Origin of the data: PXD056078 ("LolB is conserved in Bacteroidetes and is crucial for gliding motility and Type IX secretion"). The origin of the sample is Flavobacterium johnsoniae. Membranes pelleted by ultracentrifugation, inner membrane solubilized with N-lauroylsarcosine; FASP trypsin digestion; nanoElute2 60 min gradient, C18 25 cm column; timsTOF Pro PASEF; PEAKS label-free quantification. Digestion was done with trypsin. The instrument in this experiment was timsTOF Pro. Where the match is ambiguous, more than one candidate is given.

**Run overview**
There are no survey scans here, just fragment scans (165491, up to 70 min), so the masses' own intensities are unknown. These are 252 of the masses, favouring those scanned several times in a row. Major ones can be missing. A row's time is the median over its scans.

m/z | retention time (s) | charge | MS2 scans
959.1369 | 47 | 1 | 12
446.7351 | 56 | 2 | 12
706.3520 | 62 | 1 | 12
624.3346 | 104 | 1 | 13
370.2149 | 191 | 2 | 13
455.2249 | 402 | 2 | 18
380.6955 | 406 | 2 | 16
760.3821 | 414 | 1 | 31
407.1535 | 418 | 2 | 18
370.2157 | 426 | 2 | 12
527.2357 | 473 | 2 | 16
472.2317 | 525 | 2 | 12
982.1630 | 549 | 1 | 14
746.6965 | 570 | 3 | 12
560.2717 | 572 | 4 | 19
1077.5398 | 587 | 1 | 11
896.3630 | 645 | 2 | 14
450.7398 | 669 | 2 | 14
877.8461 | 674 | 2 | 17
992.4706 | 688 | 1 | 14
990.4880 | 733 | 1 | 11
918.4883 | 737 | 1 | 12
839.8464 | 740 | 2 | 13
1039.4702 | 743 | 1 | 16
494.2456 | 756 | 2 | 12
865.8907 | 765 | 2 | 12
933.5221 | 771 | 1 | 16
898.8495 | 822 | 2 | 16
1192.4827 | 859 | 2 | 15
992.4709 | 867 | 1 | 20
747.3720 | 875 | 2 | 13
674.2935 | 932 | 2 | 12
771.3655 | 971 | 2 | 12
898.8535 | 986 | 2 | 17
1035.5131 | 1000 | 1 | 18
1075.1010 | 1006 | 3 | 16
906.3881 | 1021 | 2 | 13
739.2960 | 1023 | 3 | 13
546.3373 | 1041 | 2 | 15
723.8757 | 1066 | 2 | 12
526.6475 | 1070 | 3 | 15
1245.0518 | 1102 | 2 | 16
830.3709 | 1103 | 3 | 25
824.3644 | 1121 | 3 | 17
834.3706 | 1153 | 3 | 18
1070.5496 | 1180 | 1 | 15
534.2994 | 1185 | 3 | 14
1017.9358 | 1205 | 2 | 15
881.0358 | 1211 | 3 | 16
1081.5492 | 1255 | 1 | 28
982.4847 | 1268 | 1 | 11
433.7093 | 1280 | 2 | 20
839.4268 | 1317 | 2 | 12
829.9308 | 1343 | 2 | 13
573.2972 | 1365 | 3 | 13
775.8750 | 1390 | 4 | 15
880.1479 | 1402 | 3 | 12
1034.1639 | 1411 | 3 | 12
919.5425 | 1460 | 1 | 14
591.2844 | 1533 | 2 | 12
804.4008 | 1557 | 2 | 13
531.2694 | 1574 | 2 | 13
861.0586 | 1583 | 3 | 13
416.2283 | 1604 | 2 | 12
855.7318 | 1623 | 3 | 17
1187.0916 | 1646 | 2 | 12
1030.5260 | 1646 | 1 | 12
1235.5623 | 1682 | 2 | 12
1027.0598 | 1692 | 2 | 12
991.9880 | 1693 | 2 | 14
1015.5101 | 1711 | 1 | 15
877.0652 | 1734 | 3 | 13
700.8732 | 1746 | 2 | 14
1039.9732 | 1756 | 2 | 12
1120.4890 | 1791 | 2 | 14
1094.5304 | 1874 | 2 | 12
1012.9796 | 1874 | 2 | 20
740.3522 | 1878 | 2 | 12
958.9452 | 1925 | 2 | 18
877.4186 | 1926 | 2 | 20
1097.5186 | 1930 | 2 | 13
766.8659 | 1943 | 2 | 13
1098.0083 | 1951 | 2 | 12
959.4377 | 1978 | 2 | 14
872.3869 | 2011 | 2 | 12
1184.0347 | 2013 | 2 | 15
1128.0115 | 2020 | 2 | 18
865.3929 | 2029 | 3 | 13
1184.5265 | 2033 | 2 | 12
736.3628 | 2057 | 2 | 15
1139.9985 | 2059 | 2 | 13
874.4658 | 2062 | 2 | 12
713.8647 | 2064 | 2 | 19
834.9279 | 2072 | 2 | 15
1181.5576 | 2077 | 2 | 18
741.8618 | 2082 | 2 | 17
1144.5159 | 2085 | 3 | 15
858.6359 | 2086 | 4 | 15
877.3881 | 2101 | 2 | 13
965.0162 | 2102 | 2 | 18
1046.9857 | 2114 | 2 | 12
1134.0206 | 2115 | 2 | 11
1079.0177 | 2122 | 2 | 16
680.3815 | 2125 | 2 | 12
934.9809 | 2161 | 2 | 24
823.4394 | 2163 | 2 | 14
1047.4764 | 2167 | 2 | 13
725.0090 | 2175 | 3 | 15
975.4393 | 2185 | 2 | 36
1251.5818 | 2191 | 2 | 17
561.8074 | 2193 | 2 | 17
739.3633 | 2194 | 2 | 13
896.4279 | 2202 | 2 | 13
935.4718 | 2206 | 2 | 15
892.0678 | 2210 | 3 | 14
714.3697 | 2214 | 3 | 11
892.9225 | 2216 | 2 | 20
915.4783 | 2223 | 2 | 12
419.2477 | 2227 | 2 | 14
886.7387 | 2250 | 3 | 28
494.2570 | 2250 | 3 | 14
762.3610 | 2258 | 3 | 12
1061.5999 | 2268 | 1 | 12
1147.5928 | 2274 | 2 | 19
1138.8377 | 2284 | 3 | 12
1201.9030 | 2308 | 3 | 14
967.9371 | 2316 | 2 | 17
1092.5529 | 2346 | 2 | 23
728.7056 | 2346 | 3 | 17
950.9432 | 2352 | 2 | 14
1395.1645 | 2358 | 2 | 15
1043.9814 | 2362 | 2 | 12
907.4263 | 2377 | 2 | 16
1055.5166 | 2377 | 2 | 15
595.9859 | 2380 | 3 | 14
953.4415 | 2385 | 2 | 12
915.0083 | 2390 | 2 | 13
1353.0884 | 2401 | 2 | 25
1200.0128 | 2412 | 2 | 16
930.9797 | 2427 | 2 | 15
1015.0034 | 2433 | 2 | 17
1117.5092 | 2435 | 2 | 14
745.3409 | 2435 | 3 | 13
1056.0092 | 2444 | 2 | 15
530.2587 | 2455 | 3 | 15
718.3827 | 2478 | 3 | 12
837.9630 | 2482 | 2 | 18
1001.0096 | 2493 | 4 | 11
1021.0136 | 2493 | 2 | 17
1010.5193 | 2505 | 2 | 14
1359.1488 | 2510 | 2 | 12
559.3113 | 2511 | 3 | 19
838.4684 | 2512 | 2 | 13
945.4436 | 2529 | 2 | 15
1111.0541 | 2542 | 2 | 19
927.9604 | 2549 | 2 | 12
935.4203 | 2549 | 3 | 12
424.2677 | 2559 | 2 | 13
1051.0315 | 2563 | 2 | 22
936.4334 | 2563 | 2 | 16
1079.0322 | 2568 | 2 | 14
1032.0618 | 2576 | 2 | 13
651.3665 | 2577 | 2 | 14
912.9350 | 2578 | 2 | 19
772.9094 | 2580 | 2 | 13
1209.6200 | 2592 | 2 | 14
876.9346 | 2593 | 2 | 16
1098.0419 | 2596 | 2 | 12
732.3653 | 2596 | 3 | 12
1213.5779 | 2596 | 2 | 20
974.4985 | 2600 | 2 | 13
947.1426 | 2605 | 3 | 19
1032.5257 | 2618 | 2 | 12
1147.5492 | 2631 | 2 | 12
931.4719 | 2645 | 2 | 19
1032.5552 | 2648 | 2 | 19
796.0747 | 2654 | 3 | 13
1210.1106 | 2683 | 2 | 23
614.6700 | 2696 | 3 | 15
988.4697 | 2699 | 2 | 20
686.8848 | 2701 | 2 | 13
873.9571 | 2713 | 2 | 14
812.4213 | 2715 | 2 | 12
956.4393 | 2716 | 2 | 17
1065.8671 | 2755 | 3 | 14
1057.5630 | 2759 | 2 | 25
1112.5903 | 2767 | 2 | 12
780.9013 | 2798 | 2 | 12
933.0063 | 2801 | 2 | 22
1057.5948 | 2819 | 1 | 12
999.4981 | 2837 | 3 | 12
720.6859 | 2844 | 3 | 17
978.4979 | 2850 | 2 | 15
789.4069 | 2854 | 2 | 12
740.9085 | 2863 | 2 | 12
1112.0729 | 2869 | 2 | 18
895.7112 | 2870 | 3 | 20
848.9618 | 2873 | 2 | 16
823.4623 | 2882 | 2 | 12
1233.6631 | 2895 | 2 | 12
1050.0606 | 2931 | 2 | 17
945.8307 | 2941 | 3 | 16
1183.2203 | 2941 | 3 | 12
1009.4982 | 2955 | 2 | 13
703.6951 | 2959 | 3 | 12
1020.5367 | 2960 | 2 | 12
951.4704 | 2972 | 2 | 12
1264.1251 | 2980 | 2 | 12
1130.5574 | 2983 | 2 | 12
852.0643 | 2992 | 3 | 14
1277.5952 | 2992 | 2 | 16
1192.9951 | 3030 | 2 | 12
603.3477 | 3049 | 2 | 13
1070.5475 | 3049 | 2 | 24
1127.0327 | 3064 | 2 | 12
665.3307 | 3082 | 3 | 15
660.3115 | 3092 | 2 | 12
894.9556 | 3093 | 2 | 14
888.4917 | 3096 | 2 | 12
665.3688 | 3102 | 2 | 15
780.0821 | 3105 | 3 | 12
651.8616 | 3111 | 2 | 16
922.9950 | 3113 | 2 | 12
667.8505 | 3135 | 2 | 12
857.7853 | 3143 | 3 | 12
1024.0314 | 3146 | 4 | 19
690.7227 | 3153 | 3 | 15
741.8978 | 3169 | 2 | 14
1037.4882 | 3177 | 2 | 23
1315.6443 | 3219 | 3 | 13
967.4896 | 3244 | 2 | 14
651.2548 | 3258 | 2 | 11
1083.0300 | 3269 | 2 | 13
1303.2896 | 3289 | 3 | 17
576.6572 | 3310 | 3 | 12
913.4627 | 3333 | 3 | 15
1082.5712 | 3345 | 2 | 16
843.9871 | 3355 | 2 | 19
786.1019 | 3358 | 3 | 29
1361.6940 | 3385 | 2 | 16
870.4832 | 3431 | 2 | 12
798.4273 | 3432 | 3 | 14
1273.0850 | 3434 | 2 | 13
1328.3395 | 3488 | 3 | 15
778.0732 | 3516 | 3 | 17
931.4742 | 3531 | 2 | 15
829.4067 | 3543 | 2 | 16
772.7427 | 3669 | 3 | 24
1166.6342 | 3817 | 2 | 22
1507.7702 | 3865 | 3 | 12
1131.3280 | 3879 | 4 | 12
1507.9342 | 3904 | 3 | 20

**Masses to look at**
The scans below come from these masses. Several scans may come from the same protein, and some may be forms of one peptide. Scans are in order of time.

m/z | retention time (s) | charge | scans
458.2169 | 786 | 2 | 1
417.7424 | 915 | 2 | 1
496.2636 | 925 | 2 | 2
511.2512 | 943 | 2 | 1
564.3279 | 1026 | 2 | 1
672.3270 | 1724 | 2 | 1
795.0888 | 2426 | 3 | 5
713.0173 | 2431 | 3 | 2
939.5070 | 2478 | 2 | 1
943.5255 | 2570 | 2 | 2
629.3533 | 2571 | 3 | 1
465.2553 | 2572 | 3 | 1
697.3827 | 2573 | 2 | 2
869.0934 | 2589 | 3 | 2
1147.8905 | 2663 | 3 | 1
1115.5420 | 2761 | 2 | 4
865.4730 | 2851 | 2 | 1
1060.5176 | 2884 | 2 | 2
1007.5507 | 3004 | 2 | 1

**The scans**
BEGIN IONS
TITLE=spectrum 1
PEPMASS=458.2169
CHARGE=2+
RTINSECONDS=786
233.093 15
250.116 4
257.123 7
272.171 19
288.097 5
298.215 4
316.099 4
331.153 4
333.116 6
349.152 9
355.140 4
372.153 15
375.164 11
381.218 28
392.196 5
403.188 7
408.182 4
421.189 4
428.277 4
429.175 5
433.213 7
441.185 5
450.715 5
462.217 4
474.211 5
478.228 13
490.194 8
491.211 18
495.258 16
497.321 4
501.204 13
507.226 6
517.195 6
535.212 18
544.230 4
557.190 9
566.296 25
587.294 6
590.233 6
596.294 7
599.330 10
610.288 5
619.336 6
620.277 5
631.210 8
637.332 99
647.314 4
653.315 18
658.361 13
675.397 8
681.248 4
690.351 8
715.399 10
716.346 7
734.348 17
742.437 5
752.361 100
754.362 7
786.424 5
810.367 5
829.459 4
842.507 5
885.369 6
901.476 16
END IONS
What each peak is: internal-AAN 257.12, internal-ANY 349.15, internal-DAAN 372.15, y3 381.22, y4-17 478.23, y4 495.26, b5 535.21, y5 566.30, y6 637.33, b6-17 681.25, y7-18 734.35, y7 752.36
Best candidate: YDAANYAK
Posterior probability: 99%

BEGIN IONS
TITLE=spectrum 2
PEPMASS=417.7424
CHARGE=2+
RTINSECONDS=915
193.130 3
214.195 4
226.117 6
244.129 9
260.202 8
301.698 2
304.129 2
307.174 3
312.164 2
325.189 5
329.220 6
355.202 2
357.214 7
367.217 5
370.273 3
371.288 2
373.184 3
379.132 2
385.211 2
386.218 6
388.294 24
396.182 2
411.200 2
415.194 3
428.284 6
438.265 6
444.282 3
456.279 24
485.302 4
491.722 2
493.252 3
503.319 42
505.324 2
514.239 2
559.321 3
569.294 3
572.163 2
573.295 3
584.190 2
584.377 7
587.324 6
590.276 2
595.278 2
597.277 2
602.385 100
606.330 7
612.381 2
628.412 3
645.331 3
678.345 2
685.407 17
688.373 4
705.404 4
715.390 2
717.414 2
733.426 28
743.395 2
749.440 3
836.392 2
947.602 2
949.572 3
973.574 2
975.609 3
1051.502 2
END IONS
What each peak is: internal-DK 244.13, y2 260.20, y5^2+ 301.70, internal-DKL 357.21, y6^2+ 367.22, y3 388.29, internal-VDKL 456.28, y4-18 485.30, y4 503.32, y5-18 584.38, y5 602.39, b6 688.37, y6 733.43
Best candidate: TMVDKLK
Posterior probability: 99%

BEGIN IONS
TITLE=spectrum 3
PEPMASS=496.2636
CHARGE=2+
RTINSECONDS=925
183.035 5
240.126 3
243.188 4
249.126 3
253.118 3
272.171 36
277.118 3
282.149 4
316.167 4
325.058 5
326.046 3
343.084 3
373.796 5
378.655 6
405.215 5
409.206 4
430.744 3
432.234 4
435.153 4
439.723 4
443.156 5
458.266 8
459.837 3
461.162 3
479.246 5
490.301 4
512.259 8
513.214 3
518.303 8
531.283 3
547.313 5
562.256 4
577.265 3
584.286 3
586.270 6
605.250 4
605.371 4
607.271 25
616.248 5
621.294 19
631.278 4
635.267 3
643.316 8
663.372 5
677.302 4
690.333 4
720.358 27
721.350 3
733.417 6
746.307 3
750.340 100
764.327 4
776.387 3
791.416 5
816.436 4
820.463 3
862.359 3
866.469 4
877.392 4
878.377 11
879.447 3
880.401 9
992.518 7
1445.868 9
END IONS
What each peak is: y2 272.17, internal-EF 277.12, internal-KEF 405.22, b7^2+ 409.21, y7^2+ 439.72, a4 490.30, b4 518.30, y5 621.29, b6 720.36, y6 750.34
Best candidate: LKEFSDPR
Posterior probability: 99%

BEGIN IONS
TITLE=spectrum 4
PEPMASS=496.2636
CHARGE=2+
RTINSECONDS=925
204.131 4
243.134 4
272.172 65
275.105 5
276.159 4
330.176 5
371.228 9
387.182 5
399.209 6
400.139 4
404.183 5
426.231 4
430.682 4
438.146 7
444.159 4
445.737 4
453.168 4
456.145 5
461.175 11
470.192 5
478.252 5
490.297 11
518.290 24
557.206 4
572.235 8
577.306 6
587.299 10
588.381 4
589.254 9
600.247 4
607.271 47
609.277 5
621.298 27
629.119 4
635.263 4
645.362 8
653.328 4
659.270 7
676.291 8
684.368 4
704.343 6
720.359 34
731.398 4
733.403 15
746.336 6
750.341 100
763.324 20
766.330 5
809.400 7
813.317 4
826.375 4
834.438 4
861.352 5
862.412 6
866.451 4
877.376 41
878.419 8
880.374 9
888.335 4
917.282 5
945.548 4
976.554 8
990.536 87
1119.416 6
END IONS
The same precursor as scan 3 and at about the same time. The peaks in common include that scan's b4, b6, y2, y5 and y6.
What each peak is: y2 272.17, b3 371.23, b4 518.29, y5 621.30, b6 720.36, y6 750.34
Best candidate: LKEFSDPR
Posterior probability: 95%

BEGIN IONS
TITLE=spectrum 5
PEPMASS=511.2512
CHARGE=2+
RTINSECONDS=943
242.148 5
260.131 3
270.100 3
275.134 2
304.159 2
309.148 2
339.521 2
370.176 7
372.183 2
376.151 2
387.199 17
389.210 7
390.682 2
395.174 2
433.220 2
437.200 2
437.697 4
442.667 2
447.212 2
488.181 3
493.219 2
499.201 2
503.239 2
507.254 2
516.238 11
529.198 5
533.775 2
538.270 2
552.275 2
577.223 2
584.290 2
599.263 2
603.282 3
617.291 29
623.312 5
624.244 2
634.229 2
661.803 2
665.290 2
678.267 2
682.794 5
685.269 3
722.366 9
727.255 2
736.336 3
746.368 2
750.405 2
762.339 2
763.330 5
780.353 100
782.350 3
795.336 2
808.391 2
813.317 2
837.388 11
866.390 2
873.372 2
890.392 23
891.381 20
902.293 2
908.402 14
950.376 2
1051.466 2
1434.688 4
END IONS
What each peak is: b2 242.15, y5^2+ 309.15, y3-17 370.18, y3 387.20, y6^2+ 390.68, y4 516.24, y5 617.29, y6-18 762.34, y6-17 763.33, y6 780.35, y7-18 890.39, y7-17 891.38, y7 908.40
Best candidate: IQYTEPDR
Posterior probability: 99%

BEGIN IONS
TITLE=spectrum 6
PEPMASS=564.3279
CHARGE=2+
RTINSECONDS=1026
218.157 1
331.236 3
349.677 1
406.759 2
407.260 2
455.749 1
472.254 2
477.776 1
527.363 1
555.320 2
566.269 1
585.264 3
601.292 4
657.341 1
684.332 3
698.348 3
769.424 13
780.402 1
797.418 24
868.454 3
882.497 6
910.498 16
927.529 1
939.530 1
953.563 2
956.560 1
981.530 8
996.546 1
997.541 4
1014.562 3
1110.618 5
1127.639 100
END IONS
What each peak is: y3 331.24, b6^2+ 349.68, y7^2+ 406.76, b8^2+ 455.75, b4 472.25, y5 527.36, parent-18^2+ 555.32, b5 601.29, b6 698.35, a7 769.42, b7-17 780.40, b7 797.42, b8 910.50, y8 927.53, b9 981.53, y9-18 996.55, y9-17 997.54, y9 1014.56, parent 1127.64
Best candidate: ISDREPVLAK
Posterior probability: 99%

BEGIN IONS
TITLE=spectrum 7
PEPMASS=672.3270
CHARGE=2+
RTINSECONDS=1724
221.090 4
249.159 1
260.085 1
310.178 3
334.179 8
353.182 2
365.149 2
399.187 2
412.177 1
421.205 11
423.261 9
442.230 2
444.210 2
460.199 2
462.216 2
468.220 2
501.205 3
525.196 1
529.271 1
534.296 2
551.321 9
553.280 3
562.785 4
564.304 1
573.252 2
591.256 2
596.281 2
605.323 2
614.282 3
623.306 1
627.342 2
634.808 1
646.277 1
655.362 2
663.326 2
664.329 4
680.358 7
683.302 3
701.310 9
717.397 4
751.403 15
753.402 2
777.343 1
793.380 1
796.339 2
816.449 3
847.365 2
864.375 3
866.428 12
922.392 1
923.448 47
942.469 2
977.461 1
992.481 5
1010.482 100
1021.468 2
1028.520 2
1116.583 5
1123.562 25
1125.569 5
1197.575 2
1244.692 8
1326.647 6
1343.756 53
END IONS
What each peak is: b2 221.09, y2 310.18, b3 334.18, b4 421.21, y3 423.26, internal-AEQL 442.23, y4-17 534.30, y4 551.32, y10-18^2+ 553.28, y11-18^2+ 634.81, b7-18 646.28, parent-18^2+ 663.33, y5 680.36, y6 751.40, y7 866.43, y8 923.45, y9-18 992.48, y9 1010.48, y10 1123.56
Best candidate: GYISGDAEQLYK
Posterior probability: 99%

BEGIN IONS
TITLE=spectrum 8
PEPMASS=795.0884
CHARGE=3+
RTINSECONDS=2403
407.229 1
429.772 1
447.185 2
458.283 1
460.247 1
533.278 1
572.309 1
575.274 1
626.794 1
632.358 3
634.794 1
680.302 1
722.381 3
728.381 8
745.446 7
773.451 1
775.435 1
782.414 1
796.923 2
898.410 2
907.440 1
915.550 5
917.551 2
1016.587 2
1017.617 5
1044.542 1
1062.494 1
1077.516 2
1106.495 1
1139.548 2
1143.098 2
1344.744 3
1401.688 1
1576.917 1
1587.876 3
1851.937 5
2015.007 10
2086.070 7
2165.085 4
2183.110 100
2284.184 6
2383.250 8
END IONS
What each peak is: y7^2+ 429.77, internal-PAYD 447.19, y8^2+ 458.28, y5 632.36, y19^3+ 728.38, y6 745.45, y8 915.55, y9 1016.59, y16 1851.94, y17 2015.01, y18 2086.07, y19-18 2165.09, y19 2183.11, y20 2284.18, parent 2383.25
Best candidate: VTPAYDSQKDVYTGLLEDLKK
Posterior probability: 99%

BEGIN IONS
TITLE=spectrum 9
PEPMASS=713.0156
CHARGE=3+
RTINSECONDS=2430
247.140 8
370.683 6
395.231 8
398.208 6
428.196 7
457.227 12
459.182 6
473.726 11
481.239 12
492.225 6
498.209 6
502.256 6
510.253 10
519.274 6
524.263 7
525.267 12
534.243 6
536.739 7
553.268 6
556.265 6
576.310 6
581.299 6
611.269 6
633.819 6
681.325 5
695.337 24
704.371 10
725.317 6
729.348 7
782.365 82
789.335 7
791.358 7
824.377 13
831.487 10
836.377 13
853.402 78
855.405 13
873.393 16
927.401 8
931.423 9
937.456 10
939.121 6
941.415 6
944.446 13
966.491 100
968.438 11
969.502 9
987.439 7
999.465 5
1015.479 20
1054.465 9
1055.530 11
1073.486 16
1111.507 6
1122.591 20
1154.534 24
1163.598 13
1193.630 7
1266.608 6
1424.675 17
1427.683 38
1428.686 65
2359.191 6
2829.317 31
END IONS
What each peak is: y3 395.23, b5-18 481.24, y4 510.25, b6-17 553.27, y5 581.30, y14-18^2+ 681.33, y6 695.34, y7 782.37, y8-17 836.38, y8 853.40, b9 873.39, b10-17 927.40, b10 944.45, y9 966.49, b11 1015.48, b12-18 1054.47, y11 1122.59, b13-17 1154.53, y12 1193.63, b14-18 1266.61, b16-18 1424.68
Best candidate: QAAIDATSDAAGVLASNADTFK
Posterior probability: 90%

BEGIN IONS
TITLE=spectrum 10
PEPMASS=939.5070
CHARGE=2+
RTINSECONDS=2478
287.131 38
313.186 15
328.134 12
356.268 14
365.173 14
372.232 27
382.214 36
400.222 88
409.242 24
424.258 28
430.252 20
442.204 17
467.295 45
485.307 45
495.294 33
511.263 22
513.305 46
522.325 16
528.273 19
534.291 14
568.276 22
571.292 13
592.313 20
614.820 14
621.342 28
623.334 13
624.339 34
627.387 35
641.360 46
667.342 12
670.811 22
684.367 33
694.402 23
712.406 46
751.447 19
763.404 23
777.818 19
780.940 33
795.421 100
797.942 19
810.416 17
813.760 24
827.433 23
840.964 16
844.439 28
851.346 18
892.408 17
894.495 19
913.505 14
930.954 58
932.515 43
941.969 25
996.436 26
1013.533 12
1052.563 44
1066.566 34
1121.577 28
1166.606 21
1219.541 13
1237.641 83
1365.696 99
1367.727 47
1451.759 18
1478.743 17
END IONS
What each peak is: b3 287.13, internal-LGAA 313.19, b4-18 382.21, b4 400.22, y3 409.24, a5 485.31, b5-18 495.29, b5 513.31, y4 522.33, b7-17 624.34, b7 641.36, b8-18 694.40, b8 712.41, y7 795.42, y8 894.50, y10 1052.56, b12-17 1066.57, y11 1166.61, y12 1237.64, y14 1365.70, b16-18 1451.76
Best candidate: AQSLLGAANGTVTGDLVYK
Posterior probability: 99%

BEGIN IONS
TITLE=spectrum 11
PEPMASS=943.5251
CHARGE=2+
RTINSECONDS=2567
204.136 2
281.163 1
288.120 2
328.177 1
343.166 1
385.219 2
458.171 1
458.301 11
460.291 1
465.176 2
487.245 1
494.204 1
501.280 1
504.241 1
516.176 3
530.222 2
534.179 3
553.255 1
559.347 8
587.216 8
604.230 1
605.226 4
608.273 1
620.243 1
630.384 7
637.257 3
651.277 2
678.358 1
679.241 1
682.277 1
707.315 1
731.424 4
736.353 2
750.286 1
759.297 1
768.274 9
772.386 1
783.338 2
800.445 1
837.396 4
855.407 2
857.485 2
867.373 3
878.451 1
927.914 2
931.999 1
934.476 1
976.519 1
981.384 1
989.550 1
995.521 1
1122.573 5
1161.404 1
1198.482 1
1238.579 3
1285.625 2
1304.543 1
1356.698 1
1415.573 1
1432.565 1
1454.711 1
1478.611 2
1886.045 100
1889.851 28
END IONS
What each peak is: y2 204.14, b3 385.22, b13^2+ 678.36, y8 800.45, b7 857.49
Best candidate: RLDYPVLTAGPATVLDGK
Posterior probability: 90%

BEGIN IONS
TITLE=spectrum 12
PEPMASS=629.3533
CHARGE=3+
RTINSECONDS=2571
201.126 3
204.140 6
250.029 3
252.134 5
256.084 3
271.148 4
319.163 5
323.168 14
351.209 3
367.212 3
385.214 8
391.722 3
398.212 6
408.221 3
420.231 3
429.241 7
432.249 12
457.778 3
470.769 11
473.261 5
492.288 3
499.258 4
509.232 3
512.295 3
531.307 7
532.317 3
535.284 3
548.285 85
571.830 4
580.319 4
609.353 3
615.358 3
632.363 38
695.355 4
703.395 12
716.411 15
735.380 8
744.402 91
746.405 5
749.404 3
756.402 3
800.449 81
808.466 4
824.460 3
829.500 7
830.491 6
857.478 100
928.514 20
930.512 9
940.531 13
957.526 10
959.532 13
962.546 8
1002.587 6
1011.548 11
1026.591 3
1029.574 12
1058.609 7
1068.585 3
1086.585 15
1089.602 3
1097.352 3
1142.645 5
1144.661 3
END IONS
Same neutral mass as scan 11, in a different charge state and at about the same time. Shared peaks include scan 11's b3, b7 and y8.
What each peak is: y3 319.16, b5^2+ 323.17, b3-18 367.21, b3 385.21, y8-18^2+ 391.72, y9-18^2+ 420.23, b7^2+ 429.24, y4 432.25, b8-18^2+ 470.77, y5 531.31, b10-17^2+ 535.28, b4 548.29, y12^2+ 571.83, y6 632.36, y7 703.40, a6 716.41, b6 744.40, y8 800.45, b7 857.48, y10 928.51, b8-18 940.53, b9-18 1011.55, b9 1029.57, b10-18 1068.59, b10 1086.59, y12 1142.65
Best candidate: RLDYPVLTAGPATVLDGK
Posterior probability: 99%

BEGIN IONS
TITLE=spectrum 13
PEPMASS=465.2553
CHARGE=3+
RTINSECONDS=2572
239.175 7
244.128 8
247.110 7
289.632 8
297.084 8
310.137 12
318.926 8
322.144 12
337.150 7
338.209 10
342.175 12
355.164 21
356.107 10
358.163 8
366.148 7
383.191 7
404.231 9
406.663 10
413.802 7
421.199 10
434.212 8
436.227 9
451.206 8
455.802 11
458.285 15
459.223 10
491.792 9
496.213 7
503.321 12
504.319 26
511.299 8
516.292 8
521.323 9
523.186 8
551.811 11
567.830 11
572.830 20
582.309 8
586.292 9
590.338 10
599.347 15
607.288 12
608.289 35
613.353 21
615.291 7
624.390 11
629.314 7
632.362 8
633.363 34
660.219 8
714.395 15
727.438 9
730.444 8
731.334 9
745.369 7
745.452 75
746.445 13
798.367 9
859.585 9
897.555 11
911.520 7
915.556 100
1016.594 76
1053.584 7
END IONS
Relative to scan 8, the neutral mass is about 989.50 Da lighter. Recurring here: that scan's y5, y6, y8, y8^2+ and y9.
What each peak is: internal-YTG 322.14, internal-LED 358.16, y8^2+ 458.29, y4 503.32, y10^2+ 590.34, y5 632.36, y6-18 727.44, y6 745.45, y8-18 897.56, y8 915.56, y9 1016.59
Best candidate: DVYTGLLEDLKK
Posterior probability: 99%

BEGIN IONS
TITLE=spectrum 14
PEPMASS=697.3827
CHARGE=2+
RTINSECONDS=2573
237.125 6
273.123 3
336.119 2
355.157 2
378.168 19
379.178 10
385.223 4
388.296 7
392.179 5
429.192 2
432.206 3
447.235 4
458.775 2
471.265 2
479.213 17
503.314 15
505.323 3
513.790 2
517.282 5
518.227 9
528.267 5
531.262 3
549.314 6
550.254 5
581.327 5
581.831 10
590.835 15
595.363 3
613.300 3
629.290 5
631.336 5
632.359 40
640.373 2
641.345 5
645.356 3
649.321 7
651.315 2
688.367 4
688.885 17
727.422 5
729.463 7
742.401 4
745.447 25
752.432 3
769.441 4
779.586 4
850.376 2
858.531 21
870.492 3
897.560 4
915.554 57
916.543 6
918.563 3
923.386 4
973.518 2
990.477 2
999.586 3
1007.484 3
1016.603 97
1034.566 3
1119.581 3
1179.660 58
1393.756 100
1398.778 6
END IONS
The same neutral mass as scan 13, at another charge and at about the same time. The peaks in common include that scan's y4, y5, y6, y8 and y9.
What each peak is: b3 378.17, y3 388.30, b4 479.21, y4 503.31, b5-18 518.23, y10-18^2+ 581.33, y10-17^2+ 581.83, y5 632.36, b6 649.32, parent-18^2+ 688.37, y6-18 727.42, y6 745.45, y7 858.53, y8 915.55, y9-17 999.59, y9 1016.60, y10 1179.66, parent 1393.76
Best candidate: DVYTGLLEDLKK
Posterior probability: 99%

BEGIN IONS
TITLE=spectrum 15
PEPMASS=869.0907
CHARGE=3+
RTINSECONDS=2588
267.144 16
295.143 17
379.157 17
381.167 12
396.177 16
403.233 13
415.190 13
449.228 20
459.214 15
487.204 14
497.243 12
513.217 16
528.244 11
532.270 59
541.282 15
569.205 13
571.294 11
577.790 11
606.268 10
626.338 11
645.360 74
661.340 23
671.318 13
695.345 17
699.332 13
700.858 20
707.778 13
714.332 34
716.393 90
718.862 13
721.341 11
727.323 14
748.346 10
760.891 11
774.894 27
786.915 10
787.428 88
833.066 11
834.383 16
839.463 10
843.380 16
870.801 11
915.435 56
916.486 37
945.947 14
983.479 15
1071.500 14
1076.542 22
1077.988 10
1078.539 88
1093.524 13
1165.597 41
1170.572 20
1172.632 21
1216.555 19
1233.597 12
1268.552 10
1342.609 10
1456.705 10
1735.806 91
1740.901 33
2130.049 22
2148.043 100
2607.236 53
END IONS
What each peak is: a2 267.14, b2 295.14, internal-SYQ 379.16, y4 403.23, y5 532.27, y6 645.36, y13^2+ 661.34, y7 716.39, y15^2+ 774.89, y8 787.43, y10 1078.54, y11 1165.60, y21-18 2130.05, y21 2148.04
Best candidate: FFYPGTEQSLNGVSYQAAIEAQGK
Posterior probability: 90%

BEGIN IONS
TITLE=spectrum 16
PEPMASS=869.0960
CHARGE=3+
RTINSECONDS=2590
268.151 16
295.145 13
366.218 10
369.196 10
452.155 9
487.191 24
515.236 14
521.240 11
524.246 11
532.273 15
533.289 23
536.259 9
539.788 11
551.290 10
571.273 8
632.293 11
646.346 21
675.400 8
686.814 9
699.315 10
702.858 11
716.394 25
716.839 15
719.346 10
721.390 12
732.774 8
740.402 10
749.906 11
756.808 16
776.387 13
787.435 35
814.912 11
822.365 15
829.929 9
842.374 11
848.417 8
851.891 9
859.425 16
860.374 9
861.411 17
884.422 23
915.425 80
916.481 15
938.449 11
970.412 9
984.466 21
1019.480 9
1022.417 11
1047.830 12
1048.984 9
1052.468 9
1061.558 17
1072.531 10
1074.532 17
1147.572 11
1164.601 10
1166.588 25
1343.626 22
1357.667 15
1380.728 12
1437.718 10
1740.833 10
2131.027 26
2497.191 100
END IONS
Same precursor as scan 15 and at about the same time. Recurring here: scan 15's b2, y5, y7 and y8.
What each peak is: b2 295.15, y5 532.27, y7 716.39, y8 787.44, b7 842.37, y21^2+ 1074.53, y11-18 1147.57, y21-17 2131.03
Best candidate: FFYPGTEQSLNGVSYQAAIEAQGK
Posterior probability: 90%

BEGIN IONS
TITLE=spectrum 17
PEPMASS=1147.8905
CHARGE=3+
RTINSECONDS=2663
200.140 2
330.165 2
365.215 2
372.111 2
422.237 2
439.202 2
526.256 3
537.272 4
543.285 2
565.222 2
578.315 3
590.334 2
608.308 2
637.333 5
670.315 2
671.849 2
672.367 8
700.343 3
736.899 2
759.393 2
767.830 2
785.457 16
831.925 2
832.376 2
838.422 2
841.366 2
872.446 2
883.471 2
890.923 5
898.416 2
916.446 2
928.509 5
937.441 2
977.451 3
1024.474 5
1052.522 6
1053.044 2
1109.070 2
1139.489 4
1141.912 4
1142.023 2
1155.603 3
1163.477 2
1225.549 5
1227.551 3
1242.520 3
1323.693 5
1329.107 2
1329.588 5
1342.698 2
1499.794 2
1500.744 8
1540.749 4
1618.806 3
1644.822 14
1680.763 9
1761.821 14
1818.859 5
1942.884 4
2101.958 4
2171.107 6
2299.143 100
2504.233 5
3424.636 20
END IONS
What each peak is: y2-18 200.14, y3 365.22, y4 422.24, y6 637.33, b6 672.37, b7 785.46, y18-17^2+ 832.38, y9 937.44, y10 1024.47, b11 1155.60, y12 1225.55, b13-18 1323.69, y28^2+ 1329.11, b15 1499.79, b16-18 1644.82, y18 1680.76, y19-18 1761.82, y20 1942.88
Best candidate: LPVYAQLPSDASVGTYVGGGNGLSNSDANSQGFAK
Posterior probability: 90%

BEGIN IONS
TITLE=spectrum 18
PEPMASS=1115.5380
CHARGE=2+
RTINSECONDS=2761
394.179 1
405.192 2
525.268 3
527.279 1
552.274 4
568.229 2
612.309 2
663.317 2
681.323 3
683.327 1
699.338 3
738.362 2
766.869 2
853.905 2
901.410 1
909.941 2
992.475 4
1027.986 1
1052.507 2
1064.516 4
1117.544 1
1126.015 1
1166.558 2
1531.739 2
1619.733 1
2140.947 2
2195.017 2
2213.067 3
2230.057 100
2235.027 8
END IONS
What each peak is: b3-18 394.18, b4 525.27, y4 552.27, b5 612.31, b6-18 681.32, b6 699.34, y5 738.36, y16^2+ 909.94, b9 1052.51, y9 1064.52, b10 1166.56, y13 1531.74, parent 2230.06
Best candidate: FTYISSPQQNPASAWFETR
Posterior probability: 90%

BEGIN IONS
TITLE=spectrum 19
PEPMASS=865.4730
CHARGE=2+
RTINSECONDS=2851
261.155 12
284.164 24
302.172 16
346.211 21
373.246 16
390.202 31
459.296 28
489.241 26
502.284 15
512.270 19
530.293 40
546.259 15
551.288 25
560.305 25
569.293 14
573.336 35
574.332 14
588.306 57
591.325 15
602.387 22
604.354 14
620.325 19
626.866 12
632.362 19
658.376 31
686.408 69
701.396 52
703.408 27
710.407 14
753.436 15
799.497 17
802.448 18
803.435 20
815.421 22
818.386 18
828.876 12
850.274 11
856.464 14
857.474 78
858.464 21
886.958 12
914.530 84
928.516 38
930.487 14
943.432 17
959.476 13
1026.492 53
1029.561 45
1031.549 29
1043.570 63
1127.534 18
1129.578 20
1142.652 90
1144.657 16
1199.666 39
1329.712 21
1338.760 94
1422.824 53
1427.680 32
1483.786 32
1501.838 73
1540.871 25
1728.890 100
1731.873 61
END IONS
Compared with scan 12, the neutral mass is about 156.11 Da lighter. Recurring here: that scan's y6, y7, y10 and y12. Moved by the same mass: scan 12's b6 to 588.31 (b5 here), b10 to 930.49 (b9 here).
What each peak is: b4 489.24, b5 588.31, y6 632.36, b6 701.40, y7 703.41, b7 802.45, parent-18^2+ 856.46, y9 857.47, y10 928.52, b9 930.49, y11 1029.56, y12 1142.65, y14 1338.76, y15-18 1483.79, y15 1501.84
Best candidate: LDYPVLTAGPATVLDGK
Posterior probability: 99%
Probable second peptide in the scan: TSLVEGVENILNLQAK (2+), giving b3 302.17, y3 346.21, y4 459.30, y5 573.34, b8 815.42

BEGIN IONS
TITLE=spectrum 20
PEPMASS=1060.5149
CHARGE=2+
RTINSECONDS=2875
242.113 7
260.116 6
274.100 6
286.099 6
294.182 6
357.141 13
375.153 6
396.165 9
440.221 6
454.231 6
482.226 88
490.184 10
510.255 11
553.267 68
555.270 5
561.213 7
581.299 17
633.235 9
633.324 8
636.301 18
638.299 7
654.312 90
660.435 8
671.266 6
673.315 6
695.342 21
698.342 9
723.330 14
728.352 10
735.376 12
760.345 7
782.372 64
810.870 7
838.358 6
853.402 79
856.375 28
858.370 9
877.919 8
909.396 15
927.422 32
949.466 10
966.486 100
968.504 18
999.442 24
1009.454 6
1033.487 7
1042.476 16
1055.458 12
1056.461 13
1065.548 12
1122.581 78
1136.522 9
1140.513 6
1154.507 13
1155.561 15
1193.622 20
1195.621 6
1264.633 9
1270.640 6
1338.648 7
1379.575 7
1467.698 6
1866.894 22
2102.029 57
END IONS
Compared with scan 9, this peptide measures about 17.01 Da lighter. Recurring here: scan 9's y4, y5, y6, y7, y8, y9, y11 and y12. Moved by the same mass: scan 9's b9 to 856.38, b10 to 927.42.
What each peak is: y2 294.18, internal-DATS 375.15, a5 454.23, b5 482.23, y4 510.26, b6 553.27, y5 581.30, b7-18 636.30, b7 654.31, y6 695.34, b8-18 723.33, y7 782.37, b9-18 838.36, y8 853.40, b9 856.38, b10-18 909.40, b10 927.42, y9-17 949.47, y9 966.49, b12 1055.46, b12 M+1 1056.46, y10 1065.55, y11 1122.58, b13-18 1136.52, y12 1193.62, y13 1264.63, b15 1338.65, y19 1866.89
Best candidate: (pyro)-QAAIDATSDAAGVLASNADTFK
Posterior probability: 99%

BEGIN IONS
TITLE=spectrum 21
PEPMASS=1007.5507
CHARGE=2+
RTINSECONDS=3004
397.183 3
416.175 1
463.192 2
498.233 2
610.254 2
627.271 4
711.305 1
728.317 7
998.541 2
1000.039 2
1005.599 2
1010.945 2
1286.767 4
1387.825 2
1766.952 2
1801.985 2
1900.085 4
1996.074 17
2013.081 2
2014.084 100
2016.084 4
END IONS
What each peak is: b4 397.18, b5 498.23, b6-17 610.25, b6 627.27, b7-17 711.31, b7 728.32, parent-18^2+ 998.54, y9 1005.60, y12 1286.77, y13 1387.83, parent 2014.08
Best candidate: NPNATETPLAPYLLTGTLK
Posterior probability: 90%

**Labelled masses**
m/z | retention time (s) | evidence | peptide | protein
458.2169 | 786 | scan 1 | YDAANYAK | RagB/SusD domain protein (A5FBC2)
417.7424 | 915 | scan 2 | TMVDKLK | RagB/SusD domain protein (A5FBC2)
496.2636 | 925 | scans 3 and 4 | LKEFSDPR | RagB/SusD domain protein (A5FBC2)
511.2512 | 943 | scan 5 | IQYTEPDR | RagB/SusD domain protein (A5FBC2)
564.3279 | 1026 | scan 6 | ISDREPVLAK | RagB/SusD domain protein (A5FBC2)
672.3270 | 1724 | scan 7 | GYISGDAEQLYK | RagB/SusD domain protein (A5FBC2)
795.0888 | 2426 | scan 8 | VTPAYDSQKDVYTGLLEDLKK | RagB/SusD domain protein (A5FBC2)
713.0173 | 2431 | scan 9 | QAAIDATSDAAGVLASNADTFK | RagB/SusD domain protein (A5FBC2)
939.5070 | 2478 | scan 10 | AQSLLGAANGTVTGDLVYK | RagB/SusD domain protein (A5FBC2)
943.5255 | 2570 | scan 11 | RLDYPVLTAGPATVLDGK | RagB/SusD domain protein (A5FBC2)
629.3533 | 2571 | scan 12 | RLDYPVLTAGPATVLDGK | RagB/SusD domain protein (A5FBC2)
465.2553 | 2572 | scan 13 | DVYTGLLEDLKK | RagB/SusD domain protein (A5FBC2)
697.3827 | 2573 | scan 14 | DVYTGLLEDLKK | RagB/SusD domain protein (A5FBC2)
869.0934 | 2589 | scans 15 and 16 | FFYPGTEQSLNGVSYQAAIEAQGK | RagB/SusD domain protein (A5FBC2)
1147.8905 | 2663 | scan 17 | LPVYAQLPSDASVGTYVGGGNGLSNSDANSQGFAK | RagB/SusD domain protein (A5FBC2)
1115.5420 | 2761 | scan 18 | FTYISSPQQNPASAWFETR | RagB/SusD domain protein (A5FBC2)
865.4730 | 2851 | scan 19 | LDYPVLTAGPATVLDGK | RagB/SusD domain protein (A5FBC2)
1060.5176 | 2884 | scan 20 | (pyro)-QAAIDATSDAAGVLASNADTFK | RagB/SusD domain protein (A5FBC2)
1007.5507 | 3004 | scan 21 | NPNATETPLAPYLLTGTLK | RagB/SusD domain protein (A5FBC2)

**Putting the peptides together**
- Scans 1, 2, 3, 4, 5, 6, 7, 8, 9, 10, 11, 12, 13, 14, 15, 16, 17, 18, 19, 20 and 21: 16 peptides of RagB/SusD domain protein (Fjoh_4499, A5FBC2). These scans cover residues 28-46, 72-79, 148-187, 208-258, 266-313, 347-358, 387-394, 417-434 and 439-462 of its 474 residues.